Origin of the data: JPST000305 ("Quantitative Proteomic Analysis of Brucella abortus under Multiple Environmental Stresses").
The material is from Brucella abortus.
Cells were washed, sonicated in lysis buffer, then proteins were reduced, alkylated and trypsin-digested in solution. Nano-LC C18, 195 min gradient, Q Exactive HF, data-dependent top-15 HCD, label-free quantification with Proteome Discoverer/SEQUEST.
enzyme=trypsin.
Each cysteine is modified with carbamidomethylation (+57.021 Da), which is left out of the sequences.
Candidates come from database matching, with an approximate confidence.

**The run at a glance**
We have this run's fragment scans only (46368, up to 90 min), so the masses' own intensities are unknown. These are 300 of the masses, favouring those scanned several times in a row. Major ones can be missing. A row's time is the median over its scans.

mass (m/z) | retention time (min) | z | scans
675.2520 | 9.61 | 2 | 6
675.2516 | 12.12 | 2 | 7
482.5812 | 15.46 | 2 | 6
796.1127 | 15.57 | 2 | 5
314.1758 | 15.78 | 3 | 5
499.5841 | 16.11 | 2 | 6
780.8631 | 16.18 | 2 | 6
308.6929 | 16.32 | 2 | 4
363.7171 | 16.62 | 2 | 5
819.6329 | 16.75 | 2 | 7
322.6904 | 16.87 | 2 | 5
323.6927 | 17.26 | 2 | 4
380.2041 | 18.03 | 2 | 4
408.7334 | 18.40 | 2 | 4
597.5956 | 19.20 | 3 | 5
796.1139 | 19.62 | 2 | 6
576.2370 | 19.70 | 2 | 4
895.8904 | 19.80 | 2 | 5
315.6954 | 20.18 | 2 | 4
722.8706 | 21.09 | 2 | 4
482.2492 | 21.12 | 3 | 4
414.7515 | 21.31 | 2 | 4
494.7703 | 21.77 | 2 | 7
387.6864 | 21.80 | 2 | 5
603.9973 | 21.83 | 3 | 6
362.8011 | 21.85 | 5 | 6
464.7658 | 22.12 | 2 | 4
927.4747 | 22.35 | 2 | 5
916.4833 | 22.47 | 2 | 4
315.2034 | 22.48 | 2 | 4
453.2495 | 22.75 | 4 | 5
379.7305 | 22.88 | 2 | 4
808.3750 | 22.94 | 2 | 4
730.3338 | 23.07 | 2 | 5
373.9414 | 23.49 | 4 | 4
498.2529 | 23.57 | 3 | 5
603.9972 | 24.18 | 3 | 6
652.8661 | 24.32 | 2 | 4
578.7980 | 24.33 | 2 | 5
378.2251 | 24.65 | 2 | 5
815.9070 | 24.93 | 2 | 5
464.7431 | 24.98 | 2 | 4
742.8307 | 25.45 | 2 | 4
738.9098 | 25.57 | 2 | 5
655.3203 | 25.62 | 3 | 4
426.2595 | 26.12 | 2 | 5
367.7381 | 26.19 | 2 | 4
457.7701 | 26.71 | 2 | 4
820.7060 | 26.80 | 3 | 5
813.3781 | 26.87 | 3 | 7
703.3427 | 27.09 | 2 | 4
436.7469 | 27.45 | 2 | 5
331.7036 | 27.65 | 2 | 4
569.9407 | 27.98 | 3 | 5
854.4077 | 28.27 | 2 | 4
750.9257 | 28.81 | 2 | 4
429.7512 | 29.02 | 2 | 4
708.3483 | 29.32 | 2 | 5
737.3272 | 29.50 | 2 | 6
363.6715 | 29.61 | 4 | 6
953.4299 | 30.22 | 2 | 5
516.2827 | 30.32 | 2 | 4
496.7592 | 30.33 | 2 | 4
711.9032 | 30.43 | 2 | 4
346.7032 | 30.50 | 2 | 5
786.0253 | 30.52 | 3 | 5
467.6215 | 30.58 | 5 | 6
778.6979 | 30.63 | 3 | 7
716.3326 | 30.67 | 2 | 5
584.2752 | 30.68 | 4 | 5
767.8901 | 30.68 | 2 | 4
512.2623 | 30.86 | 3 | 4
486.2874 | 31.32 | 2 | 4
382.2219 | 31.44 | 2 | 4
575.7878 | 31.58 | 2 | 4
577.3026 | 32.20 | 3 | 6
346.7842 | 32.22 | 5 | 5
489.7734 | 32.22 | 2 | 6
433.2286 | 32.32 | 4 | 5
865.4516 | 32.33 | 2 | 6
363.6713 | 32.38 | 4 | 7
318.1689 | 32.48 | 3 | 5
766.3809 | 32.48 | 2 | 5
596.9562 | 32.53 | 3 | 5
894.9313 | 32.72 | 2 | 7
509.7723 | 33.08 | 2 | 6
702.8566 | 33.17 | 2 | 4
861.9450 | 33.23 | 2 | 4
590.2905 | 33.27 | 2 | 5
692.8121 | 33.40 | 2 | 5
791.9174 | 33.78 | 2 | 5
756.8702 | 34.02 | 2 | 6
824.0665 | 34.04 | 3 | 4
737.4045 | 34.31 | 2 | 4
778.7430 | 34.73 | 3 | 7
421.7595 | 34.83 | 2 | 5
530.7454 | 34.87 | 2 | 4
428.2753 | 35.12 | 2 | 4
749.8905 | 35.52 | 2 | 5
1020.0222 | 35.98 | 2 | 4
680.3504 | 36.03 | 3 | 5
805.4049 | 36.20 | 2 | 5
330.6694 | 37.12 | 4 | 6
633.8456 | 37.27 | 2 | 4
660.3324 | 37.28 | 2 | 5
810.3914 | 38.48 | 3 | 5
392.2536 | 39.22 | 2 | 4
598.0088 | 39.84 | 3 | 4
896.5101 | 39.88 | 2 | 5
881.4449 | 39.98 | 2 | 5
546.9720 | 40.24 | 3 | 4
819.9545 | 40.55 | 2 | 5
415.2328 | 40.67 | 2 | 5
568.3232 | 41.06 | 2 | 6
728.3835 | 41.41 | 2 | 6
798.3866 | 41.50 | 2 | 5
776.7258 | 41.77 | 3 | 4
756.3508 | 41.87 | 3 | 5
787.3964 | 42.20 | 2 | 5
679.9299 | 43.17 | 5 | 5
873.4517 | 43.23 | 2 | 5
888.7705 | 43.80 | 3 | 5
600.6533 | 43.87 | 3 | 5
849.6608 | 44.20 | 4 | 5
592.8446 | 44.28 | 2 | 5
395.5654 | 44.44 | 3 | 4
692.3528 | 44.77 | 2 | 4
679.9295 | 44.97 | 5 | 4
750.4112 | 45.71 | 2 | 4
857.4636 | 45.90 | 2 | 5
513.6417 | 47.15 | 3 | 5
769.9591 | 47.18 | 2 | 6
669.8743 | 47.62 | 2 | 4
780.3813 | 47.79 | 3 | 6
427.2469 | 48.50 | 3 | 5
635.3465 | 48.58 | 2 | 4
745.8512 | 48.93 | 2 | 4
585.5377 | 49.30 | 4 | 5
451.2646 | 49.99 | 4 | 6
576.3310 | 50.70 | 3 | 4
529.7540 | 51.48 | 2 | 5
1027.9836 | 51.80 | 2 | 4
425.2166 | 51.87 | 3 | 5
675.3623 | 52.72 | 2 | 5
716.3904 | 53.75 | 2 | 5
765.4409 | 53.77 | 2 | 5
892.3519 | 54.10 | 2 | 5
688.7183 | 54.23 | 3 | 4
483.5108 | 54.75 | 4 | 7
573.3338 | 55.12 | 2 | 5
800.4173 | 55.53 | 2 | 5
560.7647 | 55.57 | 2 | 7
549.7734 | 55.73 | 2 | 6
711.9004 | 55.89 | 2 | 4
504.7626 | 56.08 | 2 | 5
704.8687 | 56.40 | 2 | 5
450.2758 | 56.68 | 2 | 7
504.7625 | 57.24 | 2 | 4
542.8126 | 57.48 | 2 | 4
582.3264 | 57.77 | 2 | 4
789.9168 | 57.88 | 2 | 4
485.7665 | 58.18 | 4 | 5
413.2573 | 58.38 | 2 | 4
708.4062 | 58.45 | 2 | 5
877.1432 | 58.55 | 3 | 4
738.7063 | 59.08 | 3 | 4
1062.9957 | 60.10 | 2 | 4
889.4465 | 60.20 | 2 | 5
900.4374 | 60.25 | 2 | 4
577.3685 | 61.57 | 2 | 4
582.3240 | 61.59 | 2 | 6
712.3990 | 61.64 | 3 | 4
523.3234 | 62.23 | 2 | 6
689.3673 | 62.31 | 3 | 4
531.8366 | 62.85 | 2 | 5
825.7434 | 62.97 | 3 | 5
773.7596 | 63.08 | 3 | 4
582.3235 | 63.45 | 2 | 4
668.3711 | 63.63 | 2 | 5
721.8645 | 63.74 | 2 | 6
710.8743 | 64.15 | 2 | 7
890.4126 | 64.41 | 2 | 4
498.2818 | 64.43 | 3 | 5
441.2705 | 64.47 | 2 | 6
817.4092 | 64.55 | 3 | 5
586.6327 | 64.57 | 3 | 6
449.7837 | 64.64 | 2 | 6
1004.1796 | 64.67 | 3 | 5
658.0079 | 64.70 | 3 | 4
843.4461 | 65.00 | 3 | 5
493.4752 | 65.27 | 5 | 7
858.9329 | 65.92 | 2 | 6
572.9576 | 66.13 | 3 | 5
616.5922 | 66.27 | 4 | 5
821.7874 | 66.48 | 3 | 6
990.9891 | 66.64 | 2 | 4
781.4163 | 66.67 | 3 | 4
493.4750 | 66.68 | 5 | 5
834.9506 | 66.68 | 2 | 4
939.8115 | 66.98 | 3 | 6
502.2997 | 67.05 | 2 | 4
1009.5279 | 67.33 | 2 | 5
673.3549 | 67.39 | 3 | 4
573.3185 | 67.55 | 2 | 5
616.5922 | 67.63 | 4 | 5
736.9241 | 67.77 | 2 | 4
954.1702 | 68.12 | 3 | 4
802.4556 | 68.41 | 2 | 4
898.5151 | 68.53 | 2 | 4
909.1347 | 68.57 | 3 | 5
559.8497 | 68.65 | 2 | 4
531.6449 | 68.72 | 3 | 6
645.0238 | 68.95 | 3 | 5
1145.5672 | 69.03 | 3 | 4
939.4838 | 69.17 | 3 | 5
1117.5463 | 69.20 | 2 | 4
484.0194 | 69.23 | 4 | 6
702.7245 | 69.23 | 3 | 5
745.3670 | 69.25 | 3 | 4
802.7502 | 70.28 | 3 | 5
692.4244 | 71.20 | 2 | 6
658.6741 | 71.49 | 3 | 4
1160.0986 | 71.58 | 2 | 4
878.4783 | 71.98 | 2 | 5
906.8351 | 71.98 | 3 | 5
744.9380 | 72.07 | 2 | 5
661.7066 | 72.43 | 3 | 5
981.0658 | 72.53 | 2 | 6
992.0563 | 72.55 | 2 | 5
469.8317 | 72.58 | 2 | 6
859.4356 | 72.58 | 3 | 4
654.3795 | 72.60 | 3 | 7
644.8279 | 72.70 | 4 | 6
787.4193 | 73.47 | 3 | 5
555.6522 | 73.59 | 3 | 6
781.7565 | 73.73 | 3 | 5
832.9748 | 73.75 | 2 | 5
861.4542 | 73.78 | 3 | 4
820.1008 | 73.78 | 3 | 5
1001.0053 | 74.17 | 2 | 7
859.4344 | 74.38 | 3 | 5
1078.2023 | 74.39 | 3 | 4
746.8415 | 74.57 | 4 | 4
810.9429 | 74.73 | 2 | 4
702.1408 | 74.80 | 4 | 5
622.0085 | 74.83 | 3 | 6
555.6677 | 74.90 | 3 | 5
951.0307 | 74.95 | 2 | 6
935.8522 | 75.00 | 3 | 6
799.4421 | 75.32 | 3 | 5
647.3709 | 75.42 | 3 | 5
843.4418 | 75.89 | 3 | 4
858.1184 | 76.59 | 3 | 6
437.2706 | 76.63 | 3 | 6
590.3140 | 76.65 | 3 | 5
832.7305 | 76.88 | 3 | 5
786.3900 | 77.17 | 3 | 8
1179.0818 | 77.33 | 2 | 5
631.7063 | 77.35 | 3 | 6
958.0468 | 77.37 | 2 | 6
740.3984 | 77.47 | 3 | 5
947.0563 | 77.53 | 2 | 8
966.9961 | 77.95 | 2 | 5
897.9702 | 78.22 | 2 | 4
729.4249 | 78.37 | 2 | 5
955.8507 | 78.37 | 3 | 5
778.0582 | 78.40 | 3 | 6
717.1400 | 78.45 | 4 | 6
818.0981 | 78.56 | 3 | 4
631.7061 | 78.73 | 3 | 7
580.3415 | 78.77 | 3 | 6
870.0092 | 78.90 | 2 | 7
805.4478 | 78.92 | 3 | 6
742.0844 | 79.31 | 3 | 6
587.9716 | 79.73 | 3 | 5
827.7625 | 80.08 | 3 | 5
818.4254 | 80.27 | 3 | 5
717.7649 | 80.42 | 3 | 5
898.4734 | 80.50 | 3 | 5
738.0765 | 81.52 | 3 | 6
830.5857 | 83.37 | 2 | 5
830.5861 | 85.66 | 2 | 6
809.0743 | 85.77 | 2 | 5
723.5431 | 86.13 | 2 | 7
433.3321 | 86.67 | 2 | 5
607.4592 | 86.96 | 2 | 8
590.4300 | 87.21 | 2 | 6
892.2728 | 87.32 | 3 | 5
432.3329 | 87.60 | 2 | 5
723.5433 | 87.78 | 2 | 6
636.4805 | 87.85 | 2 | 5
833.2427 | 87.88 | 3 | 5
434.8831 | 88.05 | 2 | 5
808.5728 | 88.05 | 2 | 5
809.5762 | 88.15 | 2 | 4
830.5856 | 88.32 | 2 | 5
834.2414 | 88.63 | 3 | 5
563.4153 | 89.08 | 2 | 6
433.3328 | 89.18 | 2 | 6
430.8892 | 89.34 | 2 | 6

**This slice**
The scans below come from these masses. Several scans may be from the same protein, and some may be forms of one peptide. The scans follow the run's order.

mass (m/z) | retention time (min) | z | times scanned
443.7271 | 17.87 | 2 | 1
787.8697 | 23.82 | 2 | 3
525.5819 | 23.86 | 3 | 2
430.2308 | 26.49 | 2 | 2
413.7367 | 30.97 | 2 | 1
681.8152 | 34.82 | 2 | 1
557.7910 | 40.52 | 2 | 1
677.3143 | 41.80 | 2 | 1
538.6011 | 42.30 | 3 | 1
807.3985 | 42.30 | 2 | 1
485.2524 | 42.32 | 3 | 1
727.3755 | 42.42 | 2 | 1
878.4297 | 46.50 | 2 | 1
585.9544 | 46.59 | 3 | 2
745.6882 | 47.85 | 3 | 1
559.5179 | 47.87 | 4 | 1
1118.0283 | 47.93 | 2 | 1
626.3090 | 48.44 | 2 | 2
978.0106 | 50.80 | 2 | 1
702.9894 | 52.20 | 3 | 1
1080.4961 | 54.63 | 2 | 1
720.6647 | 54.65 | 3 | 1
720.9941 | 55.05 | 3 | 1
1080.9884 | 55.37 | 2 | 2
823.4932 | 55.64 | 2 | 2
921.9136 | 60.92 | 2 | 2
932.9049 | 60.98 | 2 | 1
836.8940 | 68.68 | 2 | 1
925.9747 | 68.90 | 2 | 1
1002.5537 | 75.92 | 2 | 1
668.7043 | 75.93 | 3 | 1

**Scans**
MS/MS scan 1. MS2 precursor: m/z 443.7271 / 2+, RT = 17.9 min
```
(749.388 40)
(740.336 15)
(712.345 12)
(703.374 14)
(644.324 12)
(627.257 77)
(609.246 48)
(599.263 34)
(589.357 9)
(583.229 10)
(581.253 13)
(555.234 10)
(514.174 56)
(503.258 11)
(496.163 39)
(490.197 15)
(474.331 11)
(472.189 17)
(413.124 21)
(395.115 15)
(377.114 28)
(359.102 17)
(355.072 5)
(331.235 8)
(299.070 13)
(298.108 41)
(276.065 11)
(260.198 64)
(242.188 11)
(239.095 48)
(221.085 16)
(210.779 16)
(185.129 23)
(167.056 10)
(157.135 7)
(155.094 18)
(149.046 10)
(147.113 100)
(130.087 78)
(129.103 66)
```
What each peak is: 147.113: y1, 260.198: y2, 474.331: y4, 589.357: y5, 749.388: y6, 413.124: b3, 514.174: b4, 627.257: b5, 740.336: b6, 129.103: y1-H2O, 130.087: y1-NH3, 242.188: y2-H2O, 395.115: b3-H2O, 496.163: b4-H2O, 609.246: b5-H2O, 599.263: a5, 712.345: a6, 276.065: int(CD), 359.102: int(CDT-H2O), 377.114: int(CDT), 490.197: int(CDTL)
Leading candidate: HCDTLLK (prob. 0.99)
Protein: Exodeoxyribonuclease 7 small subunit (xseB, Q57ET6)

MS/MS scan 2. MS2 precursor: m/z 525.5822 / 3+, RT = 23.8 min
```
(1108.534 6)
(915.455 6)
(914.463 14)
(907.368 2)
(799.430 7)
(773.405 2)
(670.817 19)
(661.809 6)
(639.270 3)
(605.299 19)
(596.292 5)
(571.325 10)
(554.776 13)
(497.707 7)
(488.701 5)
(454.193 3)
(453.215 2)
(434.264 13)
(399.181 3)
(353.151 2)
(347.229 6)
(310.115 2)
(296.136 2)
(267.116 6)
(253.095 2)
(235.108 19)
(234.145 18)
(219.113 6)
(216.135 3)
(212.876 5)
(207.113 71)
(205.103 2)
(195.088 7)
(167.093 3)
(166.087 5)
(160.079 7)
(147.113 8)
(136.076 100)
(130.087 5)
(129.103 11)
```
What each peak is: 147.113: y1, 234.145: y2, 347.229: y3, 434.264: y4, 571.325: y5, 799.430: y7, 914.463: y8, 1108.534: y10, 554.776: y10 2+, 605.299: y11 2+, 670.817: y12 2+, 235.108: b2, 129.103: y1-H2O, 130.087: y1-NH3, 216.135: y2-H2O, 596.292: y11-H2O 2+, 661.809: y12-H2O 2+, 207.113: a2, 167.093: int(GH-CO), 195.088: int(GH), 253.095: int(HD), 296.136: int(TGH), 310.115: int(GHD), 136.076: Y immonium
Leading candidate: AYMTGHDEVHSLSK (prob. 0.99)
Protein: Saccharopine dehydrogenase family protein (BruAb1_0361, Q57F24)

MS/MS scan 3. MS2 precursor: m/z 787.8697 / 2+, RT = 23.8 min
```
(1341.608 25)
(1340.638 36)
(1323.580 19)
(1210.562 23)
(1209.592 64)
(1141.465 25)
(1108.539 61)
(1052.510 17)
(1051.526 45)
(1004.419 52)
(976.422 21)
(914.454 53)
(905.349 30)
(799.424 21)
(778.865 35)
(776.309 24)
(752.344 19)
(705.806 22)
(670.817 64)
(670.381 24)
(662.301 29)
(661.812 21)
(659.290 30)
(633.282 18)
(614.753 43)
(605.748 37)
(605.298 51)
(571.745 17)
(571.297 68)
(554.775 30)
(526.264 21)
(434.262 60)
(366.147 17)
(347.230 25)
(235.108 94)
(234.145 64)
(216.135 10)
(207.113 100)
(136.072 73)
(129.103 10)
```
The same neutral mass as scan 2, at another charge and at about the same time. The peaks in common include that scan's y3, y4, y7, y8, y10, y10 2+, y11 2+ and y12 2+.
What each peak is: 234.145: y2, 347.230: y3, 434.262: y4, 670.381: y6, 799.424: y7, 914.454: y8, 1051.526: y9, 526.264: y9 2+, 1108.539: y10, 554.775: y10 2+, 1209.592: y11, 605.298: y11 2+, 1340.638: y12, 670.817: y12 2+, 752.344: y13 2+, 235.108: b2, 366.147: b3, 776.309: b7, 905.349: b8, 1004.419: b9, 1141.465: b10, 614.753: b11 2+, 1341.608: b12, 129.103: y1-H2O, 216.135: y2-H2O, 661.812: y12-H2O 2+, 605.748: b11-H2O 2+, 1323.580: b12-H2O, 662.301: b12-H2O 2+, 705.806: b13-H2O 2+, 207.113: a2, 976.422: a9, 778.865: precursor-H2O 2+
Leading candidate: AYMTGHDEVHSLSK (prob. 0.99)
Protein: Saccharopine dehydrogenase family protein (BruAb1_0361, Q57F24)

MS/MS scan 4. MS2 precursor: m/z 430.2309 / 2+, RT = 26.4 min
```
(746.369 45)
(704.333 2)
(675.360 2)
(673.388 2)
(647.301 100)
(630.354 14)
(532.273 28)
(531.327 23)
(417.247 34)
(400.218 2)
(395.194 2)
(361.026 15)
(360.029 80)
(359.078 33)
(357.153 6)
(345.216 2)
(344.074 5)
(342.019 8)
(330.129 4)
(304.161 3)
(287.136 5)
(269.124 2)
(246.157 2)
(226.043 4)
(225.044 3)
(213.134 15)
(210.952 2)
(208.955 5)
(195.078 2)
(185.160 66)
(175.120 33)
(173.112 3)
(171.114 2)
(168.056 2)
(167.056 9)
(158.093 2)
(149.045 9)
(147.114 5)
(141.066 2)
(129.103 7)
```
What each peak is: 175.120: y1, 304.161: y2, 417.247: y3, 532.273: y4, 647.301: y5, 746.369: y6, 158.093: y1-NH3, 287.136: y2-NH3, 400.218: y3-NH3, 330.129: int(VDD)
Leading candidate: IVDDLER (prob. 0.99)
Protein: Exodeoxyribonuclease 7 small subunit (xseB, Q57ET6)

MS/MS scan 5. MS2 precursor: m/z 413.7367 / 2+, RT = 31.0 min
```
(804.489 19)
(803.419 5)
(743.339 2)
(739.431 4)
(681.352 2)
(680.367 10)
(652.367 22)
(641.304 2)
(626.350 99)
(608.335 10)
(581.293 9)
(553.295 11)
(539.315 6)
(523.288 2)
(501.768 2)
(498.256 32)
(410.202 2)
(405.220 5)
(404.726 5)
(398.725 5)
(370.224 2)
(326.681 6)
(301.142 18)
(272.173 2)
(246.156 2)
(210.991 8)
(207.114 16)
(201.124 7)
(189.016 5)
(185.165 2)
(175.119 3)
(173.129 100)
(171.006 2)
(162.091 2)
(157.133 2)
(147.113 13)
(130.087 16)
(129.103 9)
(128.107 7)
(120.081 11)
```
What each peak is: 147.113: y1, 498.256: y4, 626.350: y5, 739.431: y6, 370.224: y6 2+, 201.124: b2, 581.293: b5, 680.367: b6, 129.103: y1-H2O, 130.087: y1-NH3, 608.335: y5-H2O, 173.129: a2, 553.295: a5, 652.367: a6, 404.726: precursor-H2O 2+, 405.220: precursor-NH3 2+
Leading candidate: SLKTEVK with a sodium ion in place of a proton (+21.982 Da) (unlocalised) (prob. 0.90)
Protein: Saccharopine dehydrogenase family protein (BruAb1_0361, Q57F24)

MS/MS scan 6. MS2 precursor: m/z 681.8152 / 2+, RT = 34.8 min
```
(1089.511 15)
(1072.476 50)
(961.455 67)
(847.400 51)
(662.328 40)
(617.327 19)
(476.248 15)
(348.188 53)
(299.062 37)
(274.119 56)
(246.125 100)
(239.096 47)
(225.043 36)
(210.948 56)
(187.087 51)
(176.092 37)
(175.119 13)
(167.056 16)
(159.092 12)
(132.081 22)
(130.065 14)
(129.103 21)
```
What each peak is: 348.188: y3, 476.248: y4, 662.328: y5, 847.400: y7, 961.455: y8, 1089.511: y9, 274.119: b2, 129.103: y1-H2O, 1072.476: y9-NH3, 246.125: a2, 159.092: W immonium
Leading candidate: SWQNGQWQSNK (prob. 0.99)
Protein: Saccharopine dehydrogenase family protein (BruAb1_0361, Q57F24)

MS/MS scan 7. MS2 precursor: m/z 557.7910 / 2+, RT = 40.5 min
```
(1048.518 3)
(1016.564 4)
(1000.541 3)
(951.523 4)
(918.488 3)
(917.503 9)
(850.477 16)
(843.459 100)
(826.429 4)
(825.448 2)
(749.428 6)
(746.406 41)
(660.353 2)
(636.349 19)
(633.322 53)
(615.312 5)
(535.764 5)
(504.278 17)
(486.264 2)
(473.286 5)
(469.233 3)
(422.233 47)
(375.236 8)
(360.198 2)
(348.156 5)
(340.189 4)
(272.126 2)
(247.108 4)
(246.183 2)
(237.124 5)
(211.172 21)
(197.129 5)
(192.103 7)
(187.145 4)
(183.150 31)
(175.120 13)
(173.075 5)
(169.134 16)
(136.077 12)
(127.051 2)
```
What each peak is: 175.120: y1, 375.236: y3, 504.278: y4, 633.322: y5, 746.406: y6, 843.459: y7, 422.233: y7 2+, 272.126: b3, 486.264: y4-H2O, 615.312: y5-H2O, 825.448: y7-H2O, 826.429: y7-NH3, 169.134: int(VP-CO), 197.129: int(VP), 340.189: int(PLE), 469.233: int(PLEE)
Leading candidate: GDVPLEESIR (prob. 0.99)
Protein: Exodeoxyribonuclease 7 small subunit (xseB, Q57ET6)

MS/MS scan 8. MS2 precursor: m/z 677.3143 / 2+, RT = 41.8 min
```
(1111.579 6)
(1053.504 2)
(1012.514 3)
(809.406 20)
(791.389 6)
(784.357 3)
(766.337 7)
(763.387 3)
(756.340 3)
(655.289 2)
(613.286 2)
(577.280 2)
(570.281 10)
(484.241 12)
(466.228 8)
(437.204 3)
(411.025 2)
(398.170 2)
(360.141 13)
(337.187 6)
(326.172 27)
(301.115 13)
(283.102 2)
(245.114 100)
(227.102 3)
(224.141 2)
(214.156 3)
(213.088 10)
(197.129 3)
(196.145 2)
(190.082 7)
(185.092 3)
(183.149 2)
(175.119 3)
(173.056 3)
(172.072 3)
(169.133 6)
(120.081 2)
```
What each peak is: 245.114: y2, 360.141: y3, 570.281: y5, 1053.504: y10, 173.056: b2, 301.115: b3, 398.170: b4, 784.357: b8, 227.102: y2-H2O, 283.102: b3-H2O, 766.337: b8-H2O, 169.133: int(PV-CO), 185.092: int(DP-CO), 197.129: int(PV), 213.088: int(DP), 326.172: int(PLD), 484.241: int(PVGTE)
Leading candidate: DGQPVGTEPLDPE (prob. 0.99)
Protein: Exodeoxyribonuclease 7 small subunit (xseB, Q57ET6)

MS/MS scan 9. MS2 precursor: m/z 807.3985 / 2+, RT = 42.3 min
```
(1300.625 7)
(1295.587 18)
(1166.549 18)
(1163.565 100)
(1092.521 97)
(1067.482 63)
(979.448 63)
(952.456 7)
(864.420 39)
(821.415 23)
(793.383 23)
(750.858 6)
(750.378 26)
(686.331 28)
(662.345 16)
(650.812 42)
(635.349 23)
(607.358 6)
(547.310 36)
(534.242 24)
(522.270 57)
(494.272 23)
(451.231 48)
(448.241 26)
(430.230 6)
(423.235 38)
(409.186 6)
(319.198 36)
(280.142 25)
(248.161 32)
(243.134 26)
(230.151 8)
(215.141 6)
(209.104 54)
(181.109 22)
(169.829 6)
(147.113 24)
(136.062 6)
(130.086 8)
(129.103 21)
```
What each peak is: 147.113: y1, 248.161: y2, 319.198: y3, 448.241: y4, 547.310: y5, 662.345: y6, 793.383: y7, 864.420: y8, 979.448: y9, 1092.521: y10, 1163.565: y11, 1300.625: y12, 650.812: y12 2+, 686.331: y13 2+, 750.858: y14 2+, 243.134: b2, 451.231: b4, 522.270: b5, 635.349: b6, 750.378: b7, 821.415: b8, 952.456: b9, 1067.482: b10, 534.242: b10 2+, 1166.549: b11, 1295.587: b12, 129.103: y1-H2O, 130.086: y1-NH3, 230.151: y2-H2O, 430.230: y4-H2O, 215.141: a2, 423.235: a4, 494.272: a5, 607.358: a6, 181.109: int(AH-CO), 209.104: int(AH), 280.142: int(AHA), 409.186: int(EAHA)
Leading candidate: LEAHALDAMDVEATK (prob. 0.99)
Protein: Saccharopine dehydrogenase family protein (BruAb1_0361, Q57F24)

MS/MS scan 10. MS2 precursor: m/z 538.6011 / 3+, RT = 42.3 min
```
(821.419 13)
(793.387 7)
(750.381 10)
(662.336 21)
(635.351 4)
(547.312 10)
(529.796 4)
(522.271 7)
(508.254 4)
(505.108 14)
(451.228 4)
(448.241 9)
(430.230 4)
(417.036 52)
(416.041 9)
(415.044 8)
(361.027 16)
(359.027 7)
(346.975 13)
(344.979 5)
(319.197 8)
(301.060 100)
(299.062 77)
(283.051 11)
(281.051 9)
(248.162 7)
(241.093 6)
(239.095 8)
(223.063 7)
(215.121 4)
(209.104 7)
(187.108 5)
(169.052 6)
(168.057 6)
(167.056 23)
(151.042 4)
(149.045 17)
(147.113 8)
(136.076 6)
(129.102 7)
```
Same neutral mass as scan 9, at another charge and at about the same time. Recurring here: scan 9's b8, y1, y2, y3, y4, y5, y6 and y7.
What each peak is: 147.113: y1, 248.162: y2, 319.197: y3, 448.241: y4, 547.312: y5, 662.336: y6, 793.387: y7, 451.228: b4, 522.271: b5, 635.351: b6, 750.381: b7, 821.419: b8, 129.102: y1-H2O, 430.230: y4-H2O
Leading candidate: LEAHALDAMDVEATK (prob. 0.99)
Protein: Saccharopine dehydrogenase family protein (BruAb1_0361, Q57F24)

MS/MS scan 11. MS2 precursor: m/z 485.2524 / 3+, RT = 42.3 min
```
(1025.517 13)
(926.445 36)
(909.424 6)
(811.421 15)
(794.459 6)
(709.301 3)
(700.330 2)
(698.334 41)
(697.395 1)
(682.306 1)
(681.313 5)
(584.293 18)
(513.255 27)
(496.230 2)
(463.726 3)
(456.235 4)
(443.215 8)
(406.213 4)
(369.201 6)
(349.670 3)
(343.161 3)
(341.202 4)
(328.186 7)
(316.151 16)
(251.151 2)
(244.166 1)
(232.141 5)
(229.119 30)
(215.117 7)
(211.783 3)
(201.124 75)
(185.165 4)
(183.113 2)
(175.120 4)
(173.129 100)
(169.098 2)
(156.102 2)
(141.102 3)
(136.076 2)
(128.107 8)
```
What each peak is: 175.120: y1, 232.141: y2, 369.201: y3, 456.235: y4, 513.255: y5, 584.293: y6, 698.334: y7, 349.670: y7 2+, 811.421: y8, 406.213: y8 2+, 926.445: y9, 463.726: y9 2+, 1025.517: y10, 201.124: b2, 316.151: b3, 215.117: y2-NH3, 496.230: y5-NH3, 681.313: y7-NH3, 909.424: y9-NH3, 183.113: b2-H2O, 173.129: a2, 229.119: int(ID), 328.186: int(DIV), 343.161: int(DIN), 443.215: int(DIVD)
Leading candidate: SIDIVDINAGSHGR (prob. 0.99)
Protein: Saccharopine dehydrogenase family protein (BruAb1_0361, Q57F24)

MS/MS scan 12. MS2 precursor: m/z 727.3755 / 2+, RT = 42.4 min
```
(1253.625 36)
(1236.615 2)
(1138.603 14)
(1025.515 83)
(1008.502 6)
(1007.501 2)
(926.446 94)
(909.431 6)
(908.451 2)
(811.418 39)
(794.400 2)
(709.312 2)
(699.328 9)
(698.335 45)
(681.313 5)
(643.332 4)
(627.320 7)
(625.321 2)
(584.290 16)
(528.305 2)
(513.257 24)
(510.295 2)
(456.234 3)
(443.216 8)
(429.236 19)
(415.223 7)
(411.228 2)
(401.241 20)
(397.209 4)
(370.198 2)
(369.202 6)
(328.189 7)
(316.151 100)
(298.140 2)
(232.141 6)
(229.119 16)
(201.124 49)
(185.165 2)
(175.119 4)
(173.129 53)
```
Same neutral mass as scan 11, at another charge and at about the same time. The peaks in common include that scan's y3, y4, y5, y6, y7, y8, y9 and y10.
What each peak is: 175.119: y1, 232.141: y2, 369.202: y3, 456.234: y4, 513.257: y5, 584.290: y6, 698.335: y7, 811.418: y8, 926.446: y9, 1025.515: y10, 1138.603: y11, 1253.625: y12, 627.320: y12 2+, 201.124: b2, 316.151: b3, 429.236: b4, 528.305: b5, 643.332: b6, 681.313: y7-NH3, 794.400: y8-NH3, 397.209: y8-H2O 2+, 1007.501: y10-H2O, 298.140: b3-H2O, 411.228: b4-H2O, 510.295: b5-H2O, 625.321: b6-H2O, 173.129: a2, 401.241: a4, 229.119: int(ID), 328.189: int(DIV), 443.216: int(DIVD)
Leading candidate: SIDIVDINAGSHGR (prob. 0.99)
Protein: Saccharopine dehydrogenase family protein (BruAb1_0361, Q57F24)

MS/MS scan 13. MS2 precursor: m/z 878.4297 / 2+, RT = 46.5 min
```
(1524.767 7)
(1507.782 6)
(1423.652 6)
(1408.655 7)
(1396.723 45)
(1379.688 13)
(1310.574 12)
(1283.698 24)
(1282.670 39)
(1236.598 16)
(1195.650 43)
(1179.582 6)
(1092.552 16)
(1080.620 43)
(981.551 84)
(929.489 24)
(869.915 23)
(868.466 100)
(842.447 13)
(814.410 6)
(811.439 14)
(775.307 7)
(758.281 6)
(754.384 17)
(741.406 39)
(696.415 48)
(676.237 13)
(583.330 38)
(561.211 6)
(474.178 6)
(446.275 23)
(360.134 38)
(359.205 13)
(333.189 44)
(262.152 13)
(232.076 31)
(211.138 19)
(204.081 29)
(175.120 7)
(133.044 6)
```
What each peak is: 175.120: y1, 262.152: y2, 333.189: y3, 446.275: y4, 583.330: y5, 696.415: y6, 811.439: y7, 868.466: y8, 981.551: y9, 1080.620: y10, 1195.650: y11, 1282.670: y12, 1396.723: y13, 232.076: b2, 360.134: b3, 474.178: b4, 561.211: b5, 676.237: b6, 775.307: b7, 1310.574: b12, 1379.688: y13-NH3, 754.384: y14-NH3 2+, 758.281: b7-NH3, 133.044: a1, 204.081: a2, 869.915: precursor-NH3 2+
Leading candidate: CAQNSDVLGDIHIASR (prob. 0.99)
Protein: Saccharopine dehydrogenase family protein (BruAb1_0361, Q57F24)
Apparently also in the isolation window: ISM(ox)GDGSYSTPVWSPR [z=2] - 359.205: y3, 741.406: y6, 929.489: y8, 1092.552: y9, 1179.582: y10, 1236.598: y11, 1408.655: y13

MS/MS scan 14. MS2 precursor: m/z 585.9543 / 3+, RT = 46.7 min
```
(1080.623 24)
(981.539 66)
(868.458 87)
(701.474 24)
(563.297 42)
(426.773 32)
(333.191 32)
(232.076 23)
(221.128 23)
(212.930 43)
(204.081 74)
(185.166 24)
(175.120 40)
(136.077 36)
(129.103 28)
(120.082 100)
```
The same neutral mass as scan 13, at another charge and at about the same time. The peaks in common include scan 13's b2, y1, y3, y8, y9 and y10.
What each peak is: 175.120: y1, 333.191: y3, 868.458: y8, 981.539: y9, 1080.623: y10, 232.076: b2, 204.081: a2
Leading candidate: CAQNSDVLGDIHIASR (prob. 0.90)
Protein: Saccharopine dehydrogenase family protein (BruAb1_0361, Q57F24)

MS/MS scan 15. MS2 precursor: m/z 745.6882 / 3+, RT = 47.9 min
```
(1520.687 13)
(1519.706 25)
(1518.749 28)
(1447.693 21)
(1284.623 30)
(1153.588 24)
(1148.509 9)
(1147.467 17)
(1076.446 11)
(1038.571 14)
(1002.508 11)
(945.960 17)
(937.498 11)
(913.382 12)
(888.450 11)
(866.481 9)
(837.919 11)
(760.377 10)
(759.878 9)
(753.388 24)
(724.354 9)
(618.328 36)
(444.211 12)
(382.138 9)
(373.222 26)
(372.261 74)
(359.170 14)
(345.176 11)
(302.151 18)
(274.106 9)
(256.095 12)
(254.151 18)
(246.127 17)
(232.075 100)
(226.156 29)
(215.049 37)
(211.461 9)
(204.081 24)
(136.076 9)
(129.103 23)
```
What each peak is: 372.261: y3, 753.388: y6, 866.481: y7, 937.498: y8, 1038.571: y9, 1153.588: y10, 1284.623: y11, 1447.693: y12, 724.354: y12 2+, 1518.749: y13, 759.878: y13 2+, 837.919: y15 2+, 888.450: y16 2+, 945.960: y17 2+, 1002.508: y18 2+, 232.075: b2, 129.103: y1-H2O, 204.081: a2, 226.156: int(PK), 256.095: int(DTG-H2O), 274.106: int(DTG), 382.138: int(HED), 136.076: Y immonium, 760.377: y13 2+ 13C
Leading candidate: ACIDTGVAYMDTAIHEDPKK (prob. 0.99)
Protein: Saccharopine dehydrogenase family protein (BruAb1_0361, Q57F24)

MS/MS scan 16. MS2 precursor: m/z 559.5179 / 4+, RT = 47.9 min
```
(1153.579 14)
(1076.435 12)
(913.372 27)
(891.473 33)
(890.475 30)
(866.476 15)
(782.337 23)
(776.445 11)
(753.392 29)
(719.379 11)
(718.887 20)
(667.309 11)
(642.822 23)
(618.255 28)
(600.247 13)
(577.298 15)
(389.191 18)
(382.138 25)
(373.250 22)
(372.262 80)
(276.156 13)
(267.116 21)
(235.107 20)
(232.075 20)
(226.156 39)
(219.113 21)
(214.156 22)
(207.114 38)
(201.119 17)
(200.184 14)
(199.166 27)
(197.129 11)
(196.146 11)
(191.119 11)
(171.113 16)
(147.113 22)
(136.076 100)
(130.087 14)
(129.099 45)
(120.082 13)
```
The same neutral mass as scan 15, in a different charge state and at about the same time. Shared peaks include that scan's b2, y3, y6, y7 and y10.
What each peak is: 147.113: y1, 372.262: y3, 753.392: y6, 866.476: y7, 1153.579: y10, 577.298: y10 2+, 642.822: y11 2+, 232.075: b2, 618.255: b6, 130.087: y1-NH3, 600.247: b6-H2O, 382.138: int(HED), 136.076: Y immonium
Leading candidate: ACIDTGVAYMDTAIHEDPKK (prob. 0.90)
Protein: Saccharopine dehydrogenase family protein (BruAb1_0361, Q57F24)

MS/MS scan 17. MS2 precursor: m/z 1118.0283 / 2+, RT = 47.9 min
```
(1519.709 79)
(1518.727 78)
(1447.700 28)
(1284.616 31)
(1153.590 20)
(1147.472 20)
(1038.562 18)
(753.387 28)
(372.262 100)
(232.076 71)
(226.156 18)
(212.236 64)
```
Same neutral mass as scan 16, in a different charge state and at about the same time. Shared peaks include scan 16's b2, y3, y6 and y10.
What each peak is: 372.262: y3, 753.387: y6, 1038.562: y9, 1153.590: y10, 1284.616: y11, 1447.700: y12, 1518.727: y13, 232.076: b2, 226.156: int(PK)
Leading candidate: ACIDTGVAYMDTAIHEDPKK (prob. 0.90)
Protein: Saccharopine dehydrogenase family protein (BruAb1_0361, Q57F24)

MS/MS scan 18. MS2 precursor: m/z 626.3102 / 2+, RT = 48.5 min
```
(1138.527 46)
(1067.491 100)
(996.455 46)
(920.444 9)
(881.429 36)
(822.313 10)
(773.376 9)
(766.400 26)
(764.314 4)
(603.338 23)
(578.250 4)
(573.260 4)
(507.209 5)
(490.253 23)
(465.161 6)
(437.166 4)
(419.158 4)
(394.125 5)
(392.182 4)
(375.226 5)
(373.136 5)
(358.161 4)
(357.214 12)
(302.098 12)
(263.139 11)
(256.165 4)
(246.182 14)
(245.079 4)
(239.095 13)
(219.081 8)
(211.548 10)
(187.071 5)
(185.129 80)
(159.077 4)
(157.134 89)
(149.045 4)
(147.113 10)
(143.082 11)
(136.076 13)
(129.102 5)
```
What each peak is: 147.113: y1, 246.182: y2, 375.226: y3, 490.253: y4, 603.338: y5, 766.400: y6, 881.429: y7, 996.455: y8, 1067.491: y9, 1138.527: y10, 185.129: b2, 256.165: b3, 129.102: y1-H2O, 357.214: y3-H2O, 157.134: a2, 143.082: int(AA), 159.077: int(AD-CO), 187.071: int(AD), 245.079: int(DE), 302.098: int(ADD), 358.161: int(LDE), 373.136: int(AADD), 392.182: int(DYL), 394.125: int(DDY), 465.161: int(ADDY), 507.209: int(DDYL), 136.076: Y immonium
Leading candidate: LAADDYLDEVK (prob. 0.99)
Protein: Saccharopine dehydrogenase family protein (BruAb1_0361, Q57F24)

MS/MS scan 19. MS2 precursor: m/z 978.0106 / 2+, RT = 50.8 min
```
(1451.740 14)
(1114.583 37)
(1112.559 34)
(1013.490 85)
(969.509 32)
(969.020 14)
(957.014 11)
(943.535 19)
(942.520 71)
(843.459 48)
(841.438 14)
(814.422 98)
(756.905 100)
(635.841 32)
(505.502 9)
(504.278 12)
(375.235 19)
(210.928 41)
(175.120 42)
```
Against scan 7, this peptide measures about 840.44 Da heavier. Shared peaks include scan 7's y1, y3, y4 and y7. Shifted by that mass: scan 7's b3 to 1112.559 (b10 here).
What each peak is: 175.120: y1, 375.235: y3, 504.278: y4, 843.459: y7, 942.520: y8, 1114.583: y10, 635.841: y11 2+, 756.905: y13 2+, 814.422: y14 2+, 841.438: b7, 1013.490: b9, 1112.559: b10, 1451.740: b13
Leading candidate: IVDDLERGDVPLEESIR (prob. 0.99)
Protein: Exodeoxyribonuclease 7 small subunit (xseB, Q57ET6)

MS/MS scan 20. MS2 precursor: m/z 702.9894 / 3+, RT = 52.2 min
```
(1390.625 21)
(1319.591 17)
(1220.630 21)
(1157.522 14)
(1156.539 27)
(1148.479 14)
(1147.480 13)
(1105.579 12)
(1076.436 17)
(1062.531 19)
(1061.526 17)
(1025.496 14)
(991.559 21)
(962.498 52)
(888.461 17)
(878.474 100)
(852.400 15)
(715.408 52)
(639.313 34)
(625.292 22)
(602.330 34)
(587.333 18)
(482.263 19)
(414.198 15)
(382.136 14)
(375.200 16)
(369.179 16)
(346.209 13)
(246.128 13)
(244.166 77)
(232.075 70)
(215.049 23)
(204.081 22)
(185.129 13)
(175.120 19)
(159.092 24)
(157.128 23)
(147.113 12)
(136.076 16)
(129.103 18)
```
Relative to scan 17, this peptide measures about 128.10 Da lighter. The peaks in common include scan 17's b2. Shifted by that mass: that scan's y3 to 244.166 (y2 here), y6 to 625.292 (y5 here), y10 to 1025.496 (y9 here), y11 to 1156.539 (y10 here), y12 to 1319.591 (y11 here).
What each peak is: 147.113: y1, 244.166: y2, 625.292: y5, 1025.496: y9, 1156.539: y10, 1319.591: y11, 1390.625: y12, 232.075: b2, 129.103: y1-H2O, 204.081: a2, 382.136: int(HED), 136.076: Y immonium
Leading candidate: ACIDTGVAYMDTAIHEDPK (prob. 0.90)
Protein: Saccharopine dehydrogenase family protein (BruAb1_0361, Q57F24)

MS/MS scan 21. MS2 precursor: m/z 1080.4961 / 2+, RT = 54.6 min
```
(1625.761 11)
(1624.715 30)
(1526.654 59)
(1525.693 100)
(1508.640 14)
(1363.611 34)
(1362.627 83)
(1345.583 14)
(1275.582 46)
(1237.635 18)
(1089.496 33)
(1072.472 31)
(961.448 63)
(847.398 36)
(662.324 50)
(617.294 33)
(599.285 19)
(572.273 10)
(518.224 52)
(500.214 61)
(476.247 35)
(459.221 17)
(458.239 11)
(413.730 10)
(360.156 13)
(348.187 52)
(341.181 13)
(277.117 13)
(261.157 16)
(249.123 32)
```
Compared with scan 6, the neutral mass is about 797.36 Da heavier. Recurring here: scan 6's y3, y4, y5, y7, y8 and y9.
What each peak is: 261.157: y2, 348.187: y3, 476.247: y4, 662.324: y5, 847.398: y7, 961.448: y8, 1089.496: y9, 1275.582: y10, 1362.627: y11, 1525.693: y12, 277.117: b2, 458.239: y4-H2O, 459.221: y4-NH3, 1072.472: y9-NH3, 1345.583: y11-NH3, 1508.640: y12-NH3, 360.156: b3-H2O, 518.224: b5-H2O, 617.294: b6-H2O, 249.123: a2
Leading candidate: EFTGTVYSWQNGQWQSNK (prob. 0.99)
Protein: Saccharopine dehydrogenase family protein (BruAb1_0361, Q57F24)

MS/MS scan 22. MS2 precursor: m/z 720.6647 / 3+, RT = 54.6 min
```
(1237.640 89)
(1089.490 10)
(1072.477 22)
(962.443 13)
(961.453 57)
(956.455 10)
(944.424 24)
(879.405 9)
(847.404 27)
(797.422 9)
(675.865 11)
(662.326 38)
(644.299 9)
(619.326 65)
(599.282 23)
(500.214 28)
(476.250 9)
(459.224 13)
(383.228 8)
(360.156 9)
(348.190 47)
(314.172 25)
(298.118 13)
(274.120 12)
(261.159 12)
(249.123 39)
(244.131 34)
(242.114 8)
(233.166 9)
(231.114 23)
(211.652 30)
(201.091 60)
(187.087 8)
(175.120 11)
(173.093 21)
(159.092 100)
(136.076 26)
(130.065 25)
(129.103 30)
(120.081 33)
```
The same neutral mass as scan 21, at another charge and at about the same time. Shared peaks include scan 21's y2, y3, y4, y5, y7, y8 and y9.
What each peak is: 261.159: y2, 348.190: y3, 476.250: y4, 662.326: y5, 847.404: y7, 961.453: y8, 1089.490: y9, 129.103: y1-H2O, 244.131: y2-NH3, 459.224: y4-NH3, 944.424: y8-NH3, 1072.477: y9-NH3, 360.156: b3-H2O, 249.123: a2, 274.120: int(SW), 120.081: F immonium, 136.076: Y immonium, 159.092: W immonium
Leading candidate: EFTGTVYSWQNGQWQSNK (prob. 0.90)
Protein: Saccharopine dehydrogenase family protein (BruAb1_0361, Q57F24)

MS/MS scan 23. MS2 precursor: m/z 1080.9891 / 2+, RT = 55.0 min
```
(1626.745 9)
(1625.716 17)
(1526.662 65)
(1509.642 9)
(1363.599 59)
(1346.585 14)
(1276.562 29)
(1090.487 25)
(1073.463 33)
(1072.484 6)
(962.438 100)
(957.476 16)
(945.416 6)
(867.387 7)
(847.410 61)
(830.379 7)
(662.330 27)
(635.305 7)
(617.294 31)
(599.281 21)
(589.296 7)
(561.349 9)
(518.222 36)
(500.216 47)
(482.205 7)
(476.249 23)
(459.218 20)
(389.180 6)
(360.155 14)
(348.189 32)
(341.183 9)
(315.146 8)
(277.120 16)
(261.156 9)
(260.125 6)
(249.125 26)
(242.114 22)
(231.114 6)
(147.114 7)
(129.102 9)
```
Relative to scan 21, this peptide measures about 0.99 Da heavier. Shared peaks include that scan's b2, y2, y3, y4, y5 and y7. Moved by the same mass: scan 21's y8 to 962.438, y9 to 1090.487, y10 to 1276.562, y11 to 1363.599, y12 to 1526.662.
What each peak is: 147.114: y1, 261.156: y2, 348.189: y3, 476.249: y4, 662.330: y5, 847.410: y7, 962.438: y8, 1090.487: y9, 1276.562: y10, 1363.599: y11, 1526.662: y12, 1625.716: y13, 277.120: b2, 635.305: b6, 129.102: y1-H2O, 459.218: y4-NH3, 830.379: y7-NH3, 945.416: y8-NH3, 1073.463: y9-NH3, 1346.585: y11-NH3, 1509.642: y12-NH3, 360.155: b3-H2O, 518.222: b5-H2O, 617.294: b6-H2O, 867.387: b8-H2O, 249.125: a2, 1072.484: precursor-NH3 2+, 242.114: int(TGT-H2O), 260.125: int(TGT), 315.146: int(WQ)
Leading candidate: EFTGTVYSWQN(deam)GQWQSNK (prob. 0.99)
Protein: Saccharopine dehydrogenase family protein (BruAb1_0361, Q57F24)

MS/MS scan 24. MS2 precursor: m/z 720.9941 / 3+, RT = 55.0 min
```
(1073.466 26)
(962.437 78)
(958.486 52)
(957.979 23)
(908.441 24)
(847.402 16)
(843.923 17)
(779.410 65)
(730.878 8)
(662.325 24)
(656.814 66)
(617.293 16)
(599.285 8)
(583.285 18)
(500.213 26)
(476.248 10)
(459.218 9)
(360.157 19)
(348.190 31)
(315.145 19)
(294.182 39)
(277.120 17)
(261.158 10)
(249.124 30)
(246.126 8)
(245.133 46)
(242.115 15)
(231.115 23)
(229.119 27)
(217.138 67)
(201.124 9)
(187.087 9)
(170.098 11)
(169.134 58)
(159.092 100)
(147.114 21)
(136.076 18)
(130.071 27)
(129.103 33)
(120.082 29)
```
The same neutral mass as scan 23, in a different charge state and at about the same time. Recurring here: scan 23's b2, y1, y2, y3, y4, y5, y7 and y8.
What each peak is: 147.114: y1, 261.158: y2, 348.190: y3, 476.248: y4, 662.325: y5, 847.402: y7, 962.437: y8, 277.120: b2, 129.103: y1-H2O, 459.218: y4-NH3, 1073.466: y9-NH3, 360.157: b3-H2O, 617.293: b6-H2O, 249.124: a2, 120.082: F immonium, 136.076: Y immonium, 159.092: W immonium
Leading candidate: EFTGTVYSWQN(deam)GQWQSNK (prob. 0.90)
Protein: Saccharopine dehydrogenase family protein (BruAb1_0361, Q57F24)

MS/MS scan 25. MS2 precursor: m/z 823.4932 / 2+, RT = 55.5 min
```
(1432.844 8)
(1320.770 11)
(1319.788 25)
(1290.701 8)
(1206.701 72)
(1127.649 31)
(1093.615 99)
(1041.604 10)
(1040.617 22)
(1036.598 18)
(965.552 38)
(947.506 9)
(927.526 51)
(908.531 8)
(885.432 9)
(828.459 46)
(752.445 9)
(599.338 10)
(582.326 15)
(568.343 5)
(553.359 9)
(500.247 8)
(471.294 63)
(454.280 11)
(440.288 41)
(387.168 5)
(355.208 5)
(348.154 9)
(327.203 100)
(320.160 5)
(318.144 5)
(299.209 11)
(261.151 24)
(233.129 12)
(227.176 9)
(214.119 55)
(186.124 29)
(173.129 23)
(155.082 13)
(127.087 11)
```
What each peak is: 355.208: y3, 454.280: y4, 752.445: y7, 908.531: y9, 965.552: y10, 1036.598: y11, 1206.701: y13, 1319.788: y14, 1432.844: y15, 214.119: b2, 327.203: b3, 440.288: b4, 186.124: a2, 299.209: a3, 227.176: int(LI)
Leading candidate: NVLIIGAGGVAQVVAHK (prob. 0.99)
Protein: Saccharopine dehydrogenase family protein (BruAb1_0361, Q57F24)
Apparently also in the isolation window: SIGPYSLVTQQPLGGK [z=2] - 471.294: y5, 828.459: y8, 927.526: y9, 1040.617: y10, 1127.649: y11, 1290.701: y12

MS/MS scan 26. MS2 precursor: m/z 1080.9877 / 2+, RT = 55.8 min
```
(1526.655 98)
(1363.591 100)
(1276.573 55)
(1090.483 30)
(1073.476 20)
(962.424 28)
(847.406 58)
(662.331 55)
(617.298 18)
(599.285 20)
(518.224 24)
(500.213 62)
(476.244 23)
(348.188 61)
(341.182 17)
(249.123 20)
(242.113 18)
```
Same neutral mass as scan 24, in a different charge state. Shared peaks include scan 24's y3, y4, y5, y7 and y8.
What each peak is: 348.188: y3, 476.244: y4, 662.331: y5, 847.406: y7, 962.424: y8, 1090.483: y9, 1276.573: y10, 1363.591: y11, 1526.655: y12, 1073.476: y9-NH3, 518.224: b5-H2O, 617.298: b6-H2O, 249.123: a2
Leading candidate: EFTGTVYSWQN(deam)GQWQSNK (prob. 0.99)
Protein: Saccharopine dehydrogenase family protein (BruAb1_0361, Q57F24)

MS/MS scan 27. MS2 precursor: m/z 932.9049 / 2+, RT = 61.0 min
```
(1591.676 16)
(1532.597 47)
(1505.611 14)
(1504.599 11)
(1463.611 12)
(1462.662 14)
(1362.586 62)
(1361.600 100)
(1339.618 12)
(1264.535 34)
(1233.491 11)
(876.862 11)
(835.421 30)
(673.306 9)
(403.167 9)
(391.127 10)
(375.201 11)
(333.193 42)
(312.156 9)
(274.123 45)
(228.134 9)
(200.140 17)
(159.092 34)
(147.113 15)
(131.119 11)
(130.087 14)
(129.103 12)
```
What each peak is: 147.113: y1, 333.193: y2, 1264.535: y9, 1361.600: y10, 1462.662: y11, 1591.676: y12, 274.123: b2, 403.167: b3, 1532.597: b12, 129.103: y1-H2O, 130.087: y1-NH3, 391.127: int(CET), 159.092: W immonium
Leading candidate: ICETPPWYGNYEWK plus a sodium ion in place of a proton (+21.982 Da), site not determined (prob. 0.40)
Protein: Saccharopine dehydrogenase family protein (BruAb1_0361, Q57F24), if the peptide is right

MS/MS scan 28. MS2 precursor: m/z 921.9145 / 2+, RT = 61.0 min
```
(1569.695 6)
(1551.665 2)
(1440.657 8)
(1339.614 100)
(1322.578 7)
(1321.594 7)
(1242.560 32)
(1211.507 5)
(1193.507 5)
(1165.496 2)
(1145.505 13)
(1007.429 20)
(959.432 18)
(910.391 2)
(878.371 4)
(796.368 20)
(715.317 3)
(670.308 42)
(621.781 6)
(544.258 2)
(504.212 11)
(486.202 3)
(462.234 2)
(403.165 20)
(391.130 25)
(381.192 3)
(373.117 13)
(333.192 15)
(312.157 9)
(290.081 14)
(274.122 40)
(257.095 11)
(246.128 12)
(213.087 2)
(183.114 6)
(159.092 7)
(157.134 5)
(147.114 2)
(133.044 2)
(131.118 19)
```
What each peak is: 147.114: y1, 333.192: y2, 462.234: y3, 796.368: y6, 959.432: y7, 1145.505: y8, 1242.560: y9, 621.781: y9 2+, 1339.614: y10, 670.308: y10 2+, 1440.657: y11, 1569.695: y12, 274.122: b2, 403.165: b3, 504.212: b4, 1321.594: y10-H2O, 1322.578: y10-NH3, 486.202: b4-H2O, 246.128: a2, 290.081: int(CE), 373.117: int(CET-H2O), 381.192: int(PPW), 391.130: int(CET), 544.258: int(PPWY), 715.317: int(PPWYGN), 133.044: C(cam) immonium, 159.092: W immonium
Leading candidate: ICETPPWYGNYEWK (prob. 0.99)
Protein: Saccharopine dehydrogenase family protein (BruAb1_0361, Q57F24)

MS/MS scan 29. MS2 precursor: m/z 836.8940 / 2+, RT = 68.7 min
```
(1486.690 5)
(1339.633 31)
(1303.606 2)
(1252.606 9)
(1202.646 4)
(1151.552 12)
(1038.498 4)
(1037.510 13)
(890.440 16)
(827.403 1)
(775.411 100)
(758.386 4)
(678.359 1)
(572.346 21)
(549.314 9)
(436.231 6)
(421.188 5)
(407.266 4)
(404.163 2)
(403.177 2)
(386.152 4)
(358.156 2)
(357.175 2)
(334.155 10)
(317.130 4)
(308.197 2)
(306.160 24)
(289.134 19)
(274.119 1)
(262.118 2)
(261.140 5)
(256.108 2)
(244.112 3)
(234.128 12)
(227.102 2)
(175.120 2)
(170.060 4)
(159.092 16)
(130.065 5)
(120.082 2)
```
What each peak is: 175.120: y1, 436.231: y3, 549.314: y4, 678.359: y5, 775.411: y6, 890.440: y7, 1037.510: y8, 1151.552: y9, 1252.606: y10, 1339.633: y11, 1486.690: y12, 334.155: b2, 421.188: b3, 758.386: y6-NH3, 403.177: b3-H2O, 306.160: a2, 227.102: int(PE), 262.118: int(NF), 357.175: int(EIN), 120.082: F immonium, 159.092: W immonium
Leading candidate: WFSTNFDPEINFR (prob. 0.99)
Protein: Saccharopine dehydrogenase family protein (BruAb1_0361, Q57F24)

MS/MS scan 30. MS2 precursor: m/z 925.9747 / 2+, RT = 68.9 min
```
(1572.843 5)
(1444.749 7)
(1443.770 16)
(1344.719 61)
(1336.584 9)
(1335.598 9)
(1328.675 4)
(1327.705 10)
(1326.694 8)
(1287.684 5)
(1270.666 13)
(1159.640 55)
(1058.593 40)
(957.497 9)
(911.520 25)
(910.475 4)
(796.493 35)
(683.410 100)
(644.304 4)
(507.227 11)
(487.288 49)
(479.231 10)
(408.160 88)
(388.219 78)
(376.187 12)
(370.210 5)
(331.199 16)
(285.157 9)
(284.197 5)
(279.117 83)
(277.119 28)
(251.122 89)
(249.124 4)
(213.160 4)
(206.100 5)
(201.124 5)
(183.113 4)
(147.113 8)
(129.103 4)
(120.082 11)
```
What each peak is: 147.113: y1, 331.199: y3, 388.219: y4, 487.288: y5, 683.410: y7, 796.493: y8, 911.520: y9, 1058.593: y10, 1159.640: y11, 1287.684: y12, 1344.719: y13, 1572.843: y15, 279.117: b2, 408.160: b3, 507.227: b4, 129.103: y1-H2O, 370.210: y4-H2O, 1270.666: y12-NH3, 1326.694: y13-H2O, 1327.705: y13-NH3, 251.122: a2, 479.231: a4, 249.124: int(TF), 277.119: int(FE), 285.157: int(VGQ), 376.187: int(FEV), 120.082: F immonium
Leading candidate: MFEVGQTFDLPVVGPSK (prob. 0.99)
Protein: Saccharopine dehydrogenase family protein (BruAb1_0361, Q57F24)

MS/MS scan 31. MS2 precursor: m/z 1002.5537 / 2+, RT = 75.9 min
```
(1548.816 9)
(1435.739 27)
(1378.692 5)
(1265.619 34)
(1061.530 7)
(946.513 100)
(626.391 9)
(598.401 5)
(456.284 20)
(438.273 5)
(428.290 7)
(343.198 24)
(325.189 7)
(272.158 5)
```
What each peak is: 946.513: y9, 1061.530: y10, 1265.619: y12, 1378.692: y13, 1435.739: y14, 1548.816: y15, 272.158: b3, 343.198: b4, 456.284: b5, 626.391: b7, 325.189: b4-H2O, 438.273: b5-H2O
Leading candidate: GITAILGIGFDPGVVNAYAR (prob. 0.90)
Protein: Saccharopine dehydrogenase family protein (BruAb1_0361, Q57F24)

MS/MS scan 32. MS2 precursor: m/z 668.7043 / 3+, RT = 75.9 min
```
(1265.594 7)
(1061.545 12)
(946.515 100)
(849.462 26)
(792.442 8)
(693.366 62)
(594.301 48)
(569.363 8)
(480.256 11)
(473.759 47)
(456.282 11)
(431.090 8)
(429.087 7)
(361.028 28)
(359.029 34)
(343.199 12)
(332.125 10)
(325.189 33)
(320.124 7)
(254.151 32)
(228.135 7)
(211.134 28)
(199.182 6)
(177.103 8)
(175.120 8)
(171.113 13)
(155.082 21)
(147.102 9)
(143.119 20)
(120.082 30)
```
Same neutral mass as scan 31, in a different charge state and at about the same time. Recurring here: scan 31's b4, b5, y9 and y10.
What each peak is: 175.120: y1, 480.256: y4, 594.301: y5, 693.366: y6, 792.442: y7, 849.462: y8, 946.515: y9, 473.759: y9 2+, 1061.545: y10, 171.113: b2, 343.199: b4, 456.282: b5, 569.363: b6, 254.151: b3-H2O, 325.189: b4-H2O, 143.119: a2, 155.082: int(PG), 228.135: int(GIG), 320.124: int(GFD), 120.082: F immonium
Leading candidate: GITAILGIGFDPGVVNAYAR (prob. 0.99)
Protein: Saccharopine dehydrogenase family protein (BruAb1_0361, Q57F24)

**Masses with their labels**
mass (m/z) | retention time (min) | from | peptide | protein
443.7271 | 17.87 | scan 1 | HCDTLLK | xseB
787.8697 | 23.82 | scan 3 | AYMTGHDEVHSLSK | Saccharopine dehydrogenase family protein (Q57F24)
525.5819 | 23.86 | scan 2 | AYMTGHDEVHSLSK | Saccharopine dehydrogenase family protein (Q57F24)
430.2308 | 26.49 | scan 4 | IVDDLER | xseB
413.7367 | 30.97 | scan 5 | SLKTEVK and a sodium ion in place of a proton (+21.982 Da), position not fixed by the fragments | Saccharopine dehydrogenase family protein (Q57F24)
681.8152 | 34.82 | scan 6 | SWQNGQWQSNK | Saccharopine dehydrogenase family protein (Q57F24)
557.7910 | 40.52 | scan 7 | GDVPLEESIR | xseB
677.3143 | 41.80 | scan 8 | DGQPVGTEPLDPE | xseB
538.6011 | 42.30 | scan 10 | LEAHALDAMDVEATK | Saccharopine dehydrogenase family protein (Q57F24)
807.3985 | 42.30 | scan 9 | LEAHALDAMDVEATK | Saccharopine dehydrogenase family protein (Q57F24)
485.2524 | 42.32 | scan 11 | SIDIVDINAGSHGR | Saccharopine dehydrogenase family protein (Q57F24)
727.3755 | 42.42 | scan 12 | SIDIVDINAGSHGR | Saccharopine dehydrogenase family protein (Q57F24)
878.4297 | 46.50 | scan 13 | CAQNSDVLGDIHIASR | Saccharopine dehydrogenase family protein (Q57F24)
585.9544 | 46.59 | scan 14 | CAQNSDVLGDIHIASR | Saccharopine dehydrogenase family protein (Q57F24)
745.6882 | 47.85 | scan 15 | ACIDTGVAYMDTAIHEDPKK | Saccharopine dehydrogenase family protein (Q57F24)
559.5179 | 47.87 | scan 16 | ACIDTGVAYMDTAIHEDPKK | Saccharopine dehydrogenase family protein (Q57F24)
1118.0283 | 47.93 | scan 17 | ACIDTGVAYMDTAIHEDPKK | Saccharopine dehydrogenase family protein (Q57F24)
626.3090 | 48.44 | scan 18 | LAADDYLDEVK | Saccharopine dehydrogenase family protein (Q57F24)
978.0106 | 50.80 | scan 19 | IVDDLERGDVPLEESIR | xseB
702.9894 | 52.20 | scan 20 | ACIDTGVAYMDTAIHEDPK | Saccharopine dehydrogenase family protein (Q57F24)
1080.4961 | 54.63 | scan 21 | EFTGTVYSWQNGQWQSNK | Saccharopine dehydrogenase family protein (Q57F24)
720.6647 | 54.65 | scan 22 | EFTGTVYSWQNGQWQSNK | Saccharopine dehydrogenase family protein (Q57F24)
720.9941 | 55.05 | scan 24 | EFTGTVYSWQN(deam)GQWQSNK | Saccharopine dehydrogenase family protein (Q57F24)
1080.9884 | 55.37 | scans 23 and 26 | EFTGTVYSWQN(deam)GQWQSNK | Saccharopine dehydrogenase family protein (Q57F24)
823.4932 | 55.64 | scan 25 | NVLIIGAGGVAQVVAHK | Saccharopine dehydrogenase family protein (Q57F24)
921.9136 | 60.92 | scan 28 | ICETPPWYGNYEWK | Saccharopine dehydrogenase family protein (Q57F24)
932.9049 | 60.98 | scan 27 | ICETPPWYGNYEWK plus a sodium ion in place of a proton (+21.982 Da), site not determined (only a guess) | Saccharopine dehydrogenase family protein (Q57F24), if the peptide is right
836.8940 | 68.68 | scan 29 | WFSTNFDPEINFR | Saccharopine dehydrogenase family protein (Q57F24)
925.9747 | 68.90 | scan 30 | MFEVGQTFDLPVVGPSK | Saccharopine dehydrogenase family protein (Q57F24)
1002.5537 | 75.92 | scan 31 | GITAILGIGFDPGVVNAYAR | Saccharopine dehydrogenase family protein (Q57F24)
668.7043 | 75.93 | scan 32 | GITAILGIGFDPGVVNAYAR | Saccharopine dehydrogenase family protein (Q57F24)

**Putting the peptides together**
- Scans 1, 4, 7, 8 and 19: 5 peptides of Exodeoxyribonuclease 7 small subunit (xseB, Q57ET6). These scans cover residues 25-41, 52-58 and 72-84 of its 84 residues.
- Scans 2, 3, 5, 6, 9, 10, 11, 12, 13, 14, 15, 16, 17, 18, 20, 21, 22, 23, 24, 25, 26, 28, 29, 30, 31 and 32: 15 peptides of Saccharopine dehydrogenase family protein (BruAb1_0361, Q57F24). These scans cover residues 4-36, 53-74, 100-133 and 142-248 of its 413 residues. Scan 27 may belong here too.